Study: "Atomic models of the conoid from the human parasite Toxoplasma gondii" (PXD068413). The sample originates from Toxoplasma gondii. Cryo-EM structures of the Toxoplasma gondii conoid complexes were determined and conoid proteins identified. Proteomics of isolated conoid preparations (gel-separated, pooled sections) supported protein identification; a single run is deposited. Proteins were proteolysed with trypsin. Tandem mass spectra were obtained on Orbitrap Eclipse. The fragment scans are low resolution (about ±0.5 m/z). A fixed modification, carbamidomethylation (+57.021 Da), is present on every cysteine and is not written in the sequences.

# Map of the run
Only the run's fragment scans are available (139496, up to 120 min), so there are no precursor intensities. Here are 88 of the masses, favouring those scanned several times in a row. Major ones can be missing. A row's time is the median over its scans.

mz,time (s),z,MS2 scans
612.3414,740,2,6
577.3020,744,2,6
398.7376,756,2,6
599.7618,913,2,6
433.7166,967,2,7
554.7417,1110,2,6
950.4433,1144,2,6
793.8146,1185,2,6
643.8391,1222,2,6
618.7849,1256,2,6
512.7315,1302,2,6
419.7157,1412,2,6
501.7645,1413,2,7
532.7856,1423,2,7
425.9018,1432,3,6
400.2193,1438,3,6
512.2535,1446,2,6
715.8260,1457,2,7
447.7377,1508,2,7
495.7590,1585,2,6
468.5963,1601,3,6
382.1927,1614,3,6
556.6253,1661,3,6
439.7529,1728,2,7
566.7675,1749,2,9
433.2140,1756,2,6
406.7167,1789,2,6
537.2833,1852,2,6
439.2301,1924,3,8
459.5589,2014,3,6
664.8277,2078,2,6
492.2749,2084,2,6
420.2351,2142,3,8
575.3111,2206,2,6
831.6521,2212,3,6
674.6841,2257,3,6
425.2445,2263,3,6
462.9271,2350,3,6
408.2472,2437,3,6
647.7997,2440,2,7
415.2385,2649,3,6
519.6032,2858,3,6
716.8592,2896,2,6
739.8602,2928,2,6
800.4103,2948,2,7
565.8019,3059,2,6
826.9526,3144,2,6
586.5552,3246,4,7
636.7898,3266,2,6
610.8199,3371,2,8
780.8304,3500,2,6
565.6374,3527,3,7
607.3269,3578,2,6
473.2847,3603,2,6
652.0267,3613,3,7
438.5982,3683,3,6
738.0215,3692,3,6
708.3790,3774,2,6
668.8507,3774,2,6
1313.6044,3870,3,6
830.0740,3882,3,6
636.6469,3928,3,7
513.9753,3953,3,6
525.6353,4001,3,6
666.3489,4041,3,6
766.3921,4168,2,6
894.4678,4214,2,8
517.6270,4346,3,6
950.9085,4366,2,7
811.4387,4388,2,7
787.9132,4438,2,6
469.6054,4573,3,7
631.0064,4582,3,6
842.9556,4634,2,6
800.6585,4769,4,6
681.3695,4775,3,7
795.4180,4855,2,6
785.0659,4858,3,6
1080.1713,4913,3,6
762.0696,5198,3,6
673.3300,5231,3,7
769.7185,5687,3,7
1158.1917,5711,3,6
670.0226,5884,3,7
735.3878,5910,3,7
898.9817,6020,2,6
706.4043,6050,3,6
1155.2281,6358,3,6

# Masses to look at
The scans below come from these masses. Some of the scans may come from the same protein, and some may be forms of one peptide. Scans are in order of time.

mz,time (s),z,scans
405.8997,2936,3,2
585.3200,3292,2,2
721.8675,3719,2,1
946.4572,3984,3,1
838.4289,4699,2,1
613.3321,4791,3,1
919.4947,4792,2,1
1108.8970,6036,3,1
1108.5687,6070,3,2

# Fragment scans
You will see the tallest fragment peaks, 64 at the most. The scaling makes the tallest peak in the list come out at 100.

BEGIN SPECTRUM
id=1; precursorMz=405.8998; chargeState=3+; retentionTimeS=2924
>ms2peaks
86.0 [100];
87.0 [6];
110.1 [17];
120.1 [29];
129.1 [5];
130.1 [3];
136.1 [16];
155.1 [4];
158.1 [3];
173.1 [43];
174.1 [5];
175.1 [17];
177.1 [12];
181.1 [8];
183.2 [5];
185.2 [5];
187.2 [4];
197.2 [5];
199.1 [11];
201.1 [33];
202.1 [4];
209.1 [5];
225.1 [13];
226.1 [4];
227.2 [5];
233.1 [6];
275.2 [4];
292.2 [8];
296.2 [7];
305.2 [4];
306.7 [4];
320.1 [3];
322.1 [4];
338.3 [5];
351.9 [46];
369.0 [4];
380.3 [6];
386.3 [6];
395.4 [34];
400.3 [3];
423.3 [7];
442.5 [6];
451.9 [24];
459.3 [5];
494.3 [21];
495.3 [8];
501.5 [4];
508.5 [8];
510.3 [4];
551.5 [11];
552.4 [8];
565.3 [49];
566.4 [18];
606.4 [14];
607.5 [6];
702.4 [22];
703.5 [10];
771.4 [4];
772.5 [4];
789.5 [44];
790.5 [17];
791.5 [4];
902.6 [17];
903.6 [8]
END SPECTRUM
Peaks accounted for: 86.0 -> imm. L/I, 110.1 -> imm. H, 120.1 -> imm. F, 173.1 -> a2, 175.1 -> y1, 183.2 -> b2-H2O, 201.1 -> b2, 305.2 -> y2-NH3, 322.1 -> y2, 351.9 -> y6++, 395.4 -> y7++, 423.3 -> y3, 451.9 -> y8++, 494.3 -> y4, 495.3 -> y4 isotope, 508.5 -> y9++, 565.3 -> y5, 566.4 -> y5 isotope, 702.4 -> y6, 703.5 -> y6 isotope, 771.4 -> y7-H2O, 789.5 -> y7, 790.5 -> y7 isotope, 902.6 -> y8, 903.6 -> y8 isotope
ID: LSLLSHAATFR
Confidence: 99%
From: Uncharacterized protein (TGME49_314265, S8G2Q6)

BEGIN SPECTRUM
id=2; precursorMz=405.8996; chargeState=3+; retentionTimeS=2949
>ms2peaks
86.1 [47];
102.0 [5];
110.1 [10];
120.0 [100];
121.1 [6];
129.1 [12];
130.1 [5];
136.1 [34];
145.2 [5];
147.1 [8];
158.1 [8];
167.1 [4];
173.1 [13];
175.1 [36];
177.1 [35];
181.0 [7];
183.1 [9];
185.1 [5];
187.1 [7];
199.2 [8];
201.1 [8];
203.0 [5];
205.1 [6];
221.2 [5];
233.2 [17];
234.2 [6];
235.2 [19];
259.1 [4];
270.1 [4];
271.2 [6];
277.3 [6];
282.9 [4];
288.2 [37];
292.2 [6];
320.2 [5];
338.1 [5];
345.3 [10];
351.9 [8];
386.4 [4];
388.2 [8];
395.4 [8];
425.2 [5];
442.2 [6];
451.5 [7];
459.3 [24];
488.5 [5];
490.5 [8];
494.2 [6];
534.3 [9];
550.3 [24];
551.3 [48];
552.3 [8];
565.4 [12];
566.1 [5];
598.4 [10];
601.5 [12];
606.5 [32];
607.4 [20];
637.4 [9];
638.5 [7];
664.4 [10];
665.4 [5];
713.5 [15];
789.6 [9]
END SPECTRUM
The same precursor as scan 1 and at about the same time. The peaks in common include that scan's b2, y1, y4, y5, y6++, y7 and y7++.
Peaks accounted for: 86.1 -> imm. L/I, 110.1 -> imm. H, 120.0 -> imm. F, 173.1 -> a2, 175.1 -> y1, 183.1 -> b2-H2O, 201.1 -> b2, 235.2 -> y6+++, 351.9 -> y6++, 388.2 -> b8-H2O++, 395.4 -> y7++, 494.2 -> y4, 565.4 -> y5, 789.6 -> y7
ID: LSLLSHAATFR
Confidence: 98%
From: Uncharacterized protein (TGME49_314265, S8G2Q6)

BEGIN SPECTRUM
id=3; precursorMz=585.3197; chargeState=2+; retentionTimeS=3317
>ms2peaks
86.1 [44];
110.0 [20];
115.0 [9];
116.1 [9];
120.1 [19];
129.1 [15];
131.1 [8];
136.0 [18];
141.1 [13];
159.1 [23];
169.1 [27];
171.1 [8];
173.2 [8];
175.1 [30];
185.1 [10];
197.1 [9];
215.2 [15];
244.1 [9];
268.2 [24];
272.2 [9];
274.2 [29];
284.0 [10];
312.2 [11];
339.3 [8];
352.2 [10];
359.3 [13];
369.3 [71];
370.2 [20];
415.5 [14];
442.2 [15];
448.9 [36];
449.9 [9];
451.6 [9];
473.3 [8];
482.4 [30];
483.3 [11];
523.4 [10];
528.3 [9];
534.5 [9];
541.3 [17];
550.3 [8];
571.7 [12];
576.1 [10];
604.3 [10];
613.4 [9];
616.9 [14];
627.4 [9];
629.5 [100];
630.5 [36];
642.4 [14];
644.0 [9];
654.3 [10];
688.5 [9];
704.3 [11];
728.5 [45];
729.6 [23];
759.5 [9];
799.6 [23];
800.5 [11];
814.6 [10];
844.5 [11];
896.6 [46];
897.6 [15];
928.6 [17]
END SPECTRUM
Peaks accounted for: 86.1 -> imm. L/I, 120.1 -> imm. F, 131.1 -> a2, 141.1 -> b2-H2O, 159.1 -> b2, 175.1 -> y1, 272.2 -> y2, 274.2 -> b3, 352.2 -> y3-NH3, 369.3 -> y3, 370.2 -> y3 isotope, 442.2 -> b5, 448.9 -> y8++, 482.4 -> y4, 483.3 -> y4 isotope, 541.3 -> b6, 629.5 -> y5, 630.5 -> y5 isotope, 688.5 -> b7, 728.5 -> y6, 729.6 -> y6 isotope, 799.6 -> y7, 800.5 -> y7 isotope, 896.6 -> y8, 897.6 -> y8 isotope
ID: TGDPAVFLPPR
Confidence: 99%
From: Uncharacterized protein (TGME49_314265, S8G2Q6)

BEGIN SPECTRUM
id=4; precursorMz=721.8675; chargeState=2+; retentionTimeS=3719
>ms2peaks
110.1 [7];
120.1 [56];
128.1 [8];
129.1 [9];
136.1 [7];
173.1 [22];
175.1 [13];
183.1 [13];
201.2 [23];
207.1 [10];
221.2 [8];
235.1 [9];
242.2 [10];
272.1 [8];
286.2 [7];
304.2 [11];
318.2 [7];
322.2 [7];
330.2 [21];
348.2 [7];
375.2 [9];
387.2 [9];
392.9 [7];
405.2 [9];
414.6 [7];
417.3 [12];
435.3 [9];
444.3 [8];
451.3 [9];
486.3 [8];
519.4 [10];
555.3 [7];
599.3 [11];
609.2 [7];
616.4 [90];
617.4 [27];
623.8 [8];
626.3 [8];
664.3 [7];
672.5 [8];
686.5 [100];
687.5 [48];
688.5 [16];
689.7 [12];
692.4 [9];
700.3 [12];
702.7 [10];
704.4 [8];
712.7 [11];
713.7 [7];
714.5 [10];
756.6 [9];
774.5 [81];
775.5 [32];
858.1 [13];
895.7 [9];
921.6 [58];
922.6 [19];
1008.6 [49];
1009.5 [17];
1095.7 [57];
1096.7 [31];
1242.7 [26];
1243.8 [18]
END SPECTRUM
Peaks accounted for: 120.1 -> imm. F, 173.1 -> a2, 175.1 -> y1, 183.1 -> b2-H2O, 201.2 -> b2, 330.2 -> b3-H2O, 348.2 -> b3, 417.3 -> b4-H2O, 435.3 -> b4, 519.4 -> y5, 599.3 -> y6-NH3, 616.4 -> y6, 617.4 -> y6 isotope, 672.5 -> y13++, 687.5 -> y7, 688.5 -> y7 isotope, 774.5 -> y8, 775.5 -> y8 isotope, 921.6 -> y9, 922.6 -> y9 isotope, 1008.6 -> y10, 1009.5 -> y10 isotope, 1095.7 -> y11, 1096.7 -> y11 isotope, 1242.7 -> y12, 1243.8 -> y12 isotope
ID: VTFSSFSAPSSGLR
Confidence: 99%
From: Uncharacterized protein (TGME49_314265, S8G2Q6)

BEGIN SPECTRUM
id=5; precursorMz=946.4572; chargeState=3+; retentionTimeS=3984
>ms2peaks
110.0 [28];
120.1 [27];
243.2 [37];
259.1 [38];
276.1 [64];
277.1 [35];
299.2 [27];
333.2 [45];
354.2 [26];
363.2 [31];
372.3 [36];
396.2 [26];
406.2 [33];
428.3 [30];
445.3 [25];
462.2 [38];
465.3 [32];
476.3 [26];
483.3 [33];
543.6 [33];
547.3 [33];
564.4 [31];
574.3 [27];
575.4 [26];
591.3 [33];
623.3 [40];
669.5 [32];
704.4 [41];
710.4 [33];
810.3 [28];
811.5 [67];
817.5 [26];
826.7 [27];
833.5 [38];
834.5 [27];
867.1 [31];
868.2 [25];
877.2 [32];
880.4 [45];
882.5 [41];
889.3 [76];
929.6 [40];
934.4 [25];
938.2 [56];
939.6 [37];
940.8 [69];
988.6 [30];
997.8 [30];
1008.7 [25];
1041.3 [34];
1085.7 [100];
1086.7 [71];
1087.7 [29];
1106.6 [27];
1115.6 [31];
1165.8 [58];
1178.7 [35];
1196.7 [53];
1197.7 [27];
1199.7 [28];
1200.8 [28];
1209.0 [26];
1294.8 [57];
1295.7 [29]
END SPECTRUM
Peaks accounted for: 110.0 -> imm. H, 120.1 -> imm. F, 259.1 -> b2, 276.1 -> y2, 354.2 -> b3-H2O, 372.3 -> b3, 445.3 -> y4-NH3, 462.2 -> y4, 547.3 -> b14+++, 834.5 -> y8, 877.2 -> b15++, 940.8 -> p-H2O+++, 988.6 -> y10 or y19-H2O++, 997.8 -> y19++, 1041.3 -> y20++, 1085.7 -> y11, 1086.7 -> y11 isotope, 1199.7 -> y12
ID: EELHTFSPSLSCLHNPPGVSSVADTR
Confidence: 90%
From: Uncharacterized protein (TGME49_314265, S8G2Q6)

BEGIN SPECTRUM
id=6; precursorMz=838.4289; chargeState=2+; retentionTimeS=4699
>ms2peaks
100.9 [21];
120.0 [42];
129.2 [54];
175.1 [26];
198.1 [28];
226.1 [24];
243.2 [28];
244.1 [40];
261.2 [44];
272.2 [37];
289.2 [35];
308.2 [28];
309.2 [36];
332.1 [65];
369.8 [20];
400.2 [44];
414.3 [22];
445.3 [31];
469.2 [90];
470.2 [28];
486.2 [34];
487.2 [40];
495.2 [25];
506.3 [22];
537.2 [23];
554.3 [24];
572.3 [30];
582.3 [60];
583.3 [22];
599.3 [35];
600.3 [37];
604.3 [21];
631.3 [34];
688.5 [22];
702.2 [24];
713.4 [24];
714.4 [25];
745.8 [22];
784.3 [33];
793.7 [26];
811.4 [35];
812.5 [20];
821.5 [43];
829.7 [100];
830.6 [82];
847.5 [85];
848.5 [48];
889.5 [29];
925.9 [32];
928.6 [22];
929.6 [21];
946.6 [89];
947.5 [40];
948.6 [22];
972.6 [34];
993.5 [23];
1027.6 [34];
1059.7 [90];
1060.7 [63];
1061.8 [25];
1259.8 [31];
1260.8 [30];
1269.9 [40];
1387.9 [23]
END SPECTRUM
Peaks accounted for: 129.2 -> y1-H2O, 243.2 -> y2-H2O, 261.2 -> y2 or a2, 272.2 -> b2-NH3, 289.2 -> b2, 332.1 -> y3, 400.2 -> b3-NH3, 445.3 -> y4, 486.2 -> b4-H2O, 487.2 -> b4-NH3, 599.3 -> b5-H2O, 600.3 -> b5-NH3, 631.3 -> y5, 713.4 -> b6-NH3, 811.4 -> b7-H2O, 812.5 -> b7-H2O isotope, 829.7 -> p-H2O++, 847.5 -> y7, 848.5 -> y7 isotope, 928.6 -> y8-H2O, 946.6 -> y8, 947.5 -> y8 isotope, 1059.7 -> y9, 1060.7 -> y9 isotope, 1259.8 -> y11, 1260.8 -> y11 isotope, 1387.9 -> y12
ID: QCQSILVSEWLANK
Confidence: 99%
From: Uncharacterized protein (TGME49_314265, S8G2Q6)

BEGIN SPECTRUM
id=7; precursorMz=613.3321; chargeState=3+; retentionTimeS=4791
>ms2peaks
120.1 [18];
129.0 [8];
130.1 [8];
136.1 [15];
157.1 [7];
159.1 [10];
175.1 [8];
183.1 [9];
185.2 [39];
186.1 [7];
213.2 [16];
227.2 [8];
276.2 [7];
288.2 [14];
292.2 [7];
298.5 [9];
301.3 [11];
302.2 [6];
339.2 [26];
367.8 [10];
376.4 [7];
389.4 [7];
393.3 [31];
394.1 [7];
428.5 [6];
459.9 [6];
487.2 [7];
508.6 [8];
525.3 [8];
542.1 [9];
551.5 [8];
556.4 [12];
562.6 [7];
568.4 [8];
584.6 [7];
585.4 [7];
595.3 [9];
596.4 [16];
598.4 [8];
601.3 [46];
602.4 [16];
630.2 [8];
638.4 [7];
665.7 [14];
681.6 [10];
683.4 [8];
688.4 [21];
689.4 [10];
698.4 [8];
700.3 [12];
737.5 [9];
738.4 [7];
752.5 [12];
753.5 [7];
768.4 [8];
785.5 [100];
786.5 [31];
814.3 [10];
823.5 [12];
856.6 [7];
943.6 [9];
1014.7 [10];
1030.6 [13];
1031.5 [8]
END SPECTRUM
Peaks accounted for: 157.1 -> y1-H2O, 159.1 -> imm. W, 175.1 -> y1, 185.2 -> a2, 213.2 -> b2, 288.2 -> y2, 301.3 -> y5++, 393.3 -> y7++, 487.2 -> y4-NH3, 601.3 -> y5, 602.4 -> y5 isotope, 688.4 -> y6, 689.4 -> y6 isotope, 737.5 -> b6, 768.4 -> y7-NH3, 785.5 -> y7, 786.5 -> y7 isotope, 823.5 -> b16-H2O++, 856.6 -> y8, 943.6 -> y9, 1030.6 -> y10, 1031.5 -> y10 isotope
ID: LVPLQWASSAPSPSELR
Confidence: 99%
From: Uncharacterized protein (TGME49_314265, S8G2Q6)

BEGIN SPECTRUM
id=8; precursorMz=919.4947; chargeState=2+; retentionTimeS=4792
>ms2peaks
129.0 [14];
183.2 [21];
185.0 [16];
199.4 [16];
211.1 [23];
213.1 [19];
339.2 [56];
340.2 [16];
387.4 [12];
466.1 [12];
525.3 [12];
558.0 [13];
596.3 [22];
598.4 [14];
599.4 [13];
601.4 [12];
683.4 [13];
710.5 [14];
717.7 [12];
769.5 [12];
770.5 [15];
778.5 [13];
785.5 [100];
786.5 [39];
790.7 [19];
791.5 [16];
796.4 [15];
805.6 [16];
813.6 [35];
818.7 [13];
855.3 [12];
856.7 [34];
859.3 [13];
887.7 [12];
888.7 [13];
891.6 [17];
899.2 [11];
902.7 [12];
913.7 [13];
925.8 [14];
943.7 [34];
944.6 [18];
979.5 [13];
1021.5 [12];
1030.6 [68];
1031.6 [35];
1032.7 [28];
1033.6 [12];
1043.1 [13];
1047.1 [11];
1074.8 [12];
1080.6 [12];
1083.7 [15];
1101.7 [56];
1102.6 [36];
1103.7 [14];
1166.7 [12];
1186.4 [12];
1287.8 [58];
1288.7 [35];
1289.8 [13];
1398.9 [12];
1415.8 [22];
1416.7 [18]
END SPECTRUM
The same neutral mass as scan 7, at another charge and at about the same time. Shared peaks include that scan's b2, y5, y7, y8, y9 and y10.
Peaks accounted for: 213.1 -> b2, 601.4 -> y5, 785.5 -> y7, 786.5 -> y7 isotope, 790.7 -> b7-H2O, 813.6 -> y15++, 856.7 -> y8, 943.7 -> y9, 944.6 -> y9 isotope, 1030.6 -> y10, 1031.6 -> y10 isotope, 1083.7 -> y11-H2O, 1101.7 -> y11, 1102.6 -> y11 isotope, 1287.8 -> y12, 1288.7 -> y12 isotope, 1398.9 -> y13-NH3, 1415.8 -> y13, 1416.7 -> y13 isotope
ID: LVPLQWASSAPSPSELR
Confidence: 99%
From: Uncharacterized protein (TGME49_314265, S8G2Q6)

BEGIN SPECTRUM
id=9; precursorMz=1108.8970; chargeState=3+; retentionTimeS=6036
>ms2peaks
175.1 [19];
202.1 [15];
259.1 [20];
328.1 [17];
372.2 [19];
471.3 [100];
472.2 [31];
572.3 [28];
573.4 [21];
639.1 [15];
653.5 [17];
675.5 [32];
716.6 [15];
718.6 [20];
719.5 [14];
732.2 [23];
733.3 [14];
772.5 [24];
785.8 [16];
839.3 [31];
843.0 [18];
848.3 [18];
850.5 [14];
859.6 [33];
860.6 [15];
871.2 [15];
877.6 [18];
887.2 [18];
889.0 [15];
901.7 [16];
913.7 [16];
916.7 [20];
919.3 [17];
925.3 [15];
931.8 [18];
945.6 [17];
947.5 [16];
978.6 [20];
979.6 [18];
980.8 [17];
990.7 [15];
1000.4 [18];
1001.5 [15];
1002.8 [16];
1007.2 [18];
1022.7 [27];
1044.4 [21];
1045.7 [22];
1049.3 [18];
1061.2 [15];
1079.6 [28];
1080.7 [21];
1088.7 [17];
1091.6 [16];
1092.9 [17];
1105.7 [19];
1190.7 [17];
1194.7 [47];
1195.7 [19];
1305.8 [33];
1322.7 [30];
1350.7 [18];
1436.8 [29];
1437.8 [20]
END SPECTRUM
Peaks accounted for: 175.1 -> y1, 202.1 -> b2, 259.1 -> b3, 372.2 -> b4, 471.3 -> y4, 472.2 -> y4 isotope, 572.3 -> y5, 675.5 -> b13++, 732.2 -> b14++, 772.5 -> y7, 839.3 -> b16++, 859.6 -> y8, 860.6 -> y8 isotope, 978.6 -> a10, 1022.7 -> y9, 1079.6 -> y10, 1080.7 -> y10 isotope, 1088.7 -> b11-NH3, 1105.7 -> b11, 1194.7 -> y11, 1195.7 -> y11 isotope, 1305.8 -> y12-NH3, 1322.7 -> y12, 1436.8 -> y13, 1437.8 -> y13 isotope
ID: NSGIPLHSLSVDELVDIVNQN[+0.9840]GYSSLTPAQR
Confidence: 95%
From: Uncharacterized protein (TGME49_314265, S8G2Q6)

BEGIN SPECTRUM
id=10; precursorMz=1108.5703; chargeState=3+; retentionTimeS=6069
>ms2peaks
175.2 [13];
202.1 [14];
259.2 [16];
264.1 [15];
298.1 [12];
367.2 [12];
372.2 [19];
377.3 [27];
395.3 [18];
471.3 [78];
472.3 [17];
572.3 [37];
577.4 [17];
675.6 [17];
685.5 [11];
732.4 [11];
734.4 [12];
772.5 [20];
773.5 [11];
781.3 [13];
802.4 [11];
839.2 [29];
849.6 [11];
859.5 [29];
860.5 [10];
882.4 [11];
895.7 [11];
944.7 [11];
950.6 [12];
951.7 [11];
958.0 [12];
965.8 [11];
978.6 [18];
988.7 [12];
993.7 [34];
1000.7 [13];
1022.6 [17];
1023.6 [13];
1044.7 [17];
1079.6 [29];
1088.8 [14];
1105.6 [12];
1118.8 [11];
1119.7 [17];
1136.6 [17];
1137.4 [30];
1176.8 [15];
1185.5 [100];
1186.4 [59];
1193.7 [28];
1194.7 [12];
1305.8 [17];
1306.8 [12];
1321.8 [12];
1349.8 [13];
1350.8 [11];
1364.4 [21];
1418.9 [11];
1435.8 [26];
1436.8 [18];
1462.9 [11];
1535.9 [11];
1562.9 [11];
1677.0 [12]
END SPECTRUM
Compared with scan 9, the neutral mass is about 0.98 Da lighter. Recurring here: scan 9's b16++, y1, y4, y5, y7, y8, y9 and y10.
Peaks accounted for: 175.2 -> y1, 202.1 -> b2, 259.2 -> b3, 372.2 -> b4, 471.3 -> y4, 472.3 -> y4 isotope, 572.3 -> y5, 675.6 -> b13++, 685.5 -> y6, 772.5 -> y7, 773.5 -> y7 isotope, 839.2 -> b16++, 859.5 -> y8, 860.5 -> y8 isotope, 882.4 -> y16++, 895.7 -> b17++, 978.6 -> a10, 1022.6 -> y9, 1023.6 -> y9 isotope, 1079.6 -> y10, 1105.6 -> b11, 1193.7 -> y11, 1194.7 -> y11 isotope, 1321.8 -> y12, 1349.8 -> b13, 1350.8 -> b13 isotope, 1435.8 -> y13, 1436.8 -> y13 isotope, 1462.9 -> b14, 1677.0 -> b16
ID: NSGIPLHSLSVDELVDIVNQNGYSSLTPAQR
Confidence: 99%
From: Uncharacterized protein (TGME49_314265, S8G2Q6)

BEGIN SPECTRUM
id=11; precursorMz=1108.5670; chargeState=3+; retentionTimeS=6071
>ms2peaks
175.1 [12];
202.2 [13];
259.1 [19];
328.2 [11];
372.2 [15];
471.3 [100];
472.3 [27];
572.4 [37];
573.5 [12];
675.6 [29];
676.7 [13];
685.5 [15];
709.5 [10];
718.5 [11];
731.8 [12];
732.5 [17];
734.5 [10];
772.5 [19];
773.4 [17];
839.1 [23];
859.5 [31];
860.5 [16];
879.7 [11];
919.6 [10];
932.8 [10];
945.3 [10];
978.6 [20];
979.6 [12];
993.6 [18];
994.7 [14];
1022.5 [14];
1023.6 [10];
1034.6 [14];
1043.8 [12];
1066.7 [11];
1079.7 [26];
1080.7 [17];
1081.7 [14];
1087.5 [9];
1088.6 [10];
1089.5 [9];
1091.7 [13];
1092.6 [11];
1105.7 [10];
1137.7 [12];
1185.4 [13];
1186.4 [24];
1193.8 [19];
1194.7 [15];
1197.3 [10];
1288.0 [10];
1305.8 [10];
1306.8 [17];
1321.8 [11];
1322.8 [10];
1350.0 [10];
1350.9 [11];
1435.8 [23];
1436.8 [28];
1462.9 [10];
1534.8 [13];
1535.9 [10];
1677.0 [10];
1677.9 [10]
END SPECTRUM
The same precursor as scan 10 and at about the same time. The peaks in common include scan 10's y6, y7, y8, y9, y10, y11, y12 and y13.
Peaks accounted for: 175.1 -> y1, 202.2 -> b2, 259.1 -> b3, 372.2 -> b4, 471.3 -> y4, 472.3 -> y4 isotope, 572.4 -> y5, 573.5 -> y5 isotope, 675.6 -> b13++, 685.5 -> y6, 718.5 -> y13++, 772.5 -> y7, 839.1 -> b16++, 859.5 -> y8, 860.5 -> y8 isotope, 919.6 -> b9, 945.3 -> b18++, 978.6 -> a10, 1022.5 -> y9, 1023.6 -> y9 isotope, 1079.7 -> y10, 1080.7 -> y10 isotope, 1088.6 -> b11-NH3, 1105.7 -> b11, 1193.8 -> y11, 1194.7 -> y11 isotope, 1321.8 -> y12, 1322.8 -> y12 isotope, 1435.8 -> y13, 1462.9 -> b14, 1534.8 -> y14, 1535.9 -> y14 isotope, 1677.0 -> b16, 1677.9 -> b16 isotope
ID: NSGIPLHSLSVDELVDIVNQNGYSSLTPAQR
Confidence: 99%
From: Uncharacterized protein (TGME49_314265, S8G2Q6)

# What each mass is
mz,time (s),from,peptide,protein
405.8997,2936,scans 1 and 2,LSLLSHAATFR,Uncharacterized protein (S8G2Q6)
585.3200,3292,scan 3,TGDPAVFLPPR,Uncharacterized protein (S8G2Q6)
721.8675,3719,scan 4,VTFSSFSAPSSGLR,Uncharacterized protein (S8G2Q6)
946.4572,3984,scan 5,EELHTFSPSLSCLHNPPGVSSVADTR,Uncharacterized protein (S8G2Q6)
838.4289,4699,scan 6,QCQSILVSEWLANK,Uncharacterized protein (S8G2Q6)
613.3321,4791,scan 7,LVPLQWASSAPSPSELR,Uncharacterized protein (S8G2Q6)
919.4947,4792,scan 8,LVPLQWASSAPSPSELR,Uncharacterized protein (S8G2Q6)
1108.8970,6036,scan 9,NSGIPLHSLSVDELVDIVNQN[+0.9840]GYSSLTPAQR,Uncharacterized protein (S8G2Q6)
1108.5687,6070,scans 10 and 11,NSGIPLHSLSVDELVDIVNQNGYSSLTPAQR,Uncharacterized protein (S8G2Q6)

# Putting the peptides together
- Scans 1, 2, 3, 4, 5, 6, 7, 8, 9, 10 and 11: 7 peptides of Uncharacterized protein (TGME49_314265, S8G2Q6). These scans cover residues 12-22, 27-40, 71-144, 155-168 and 185-195 of its 864 residues.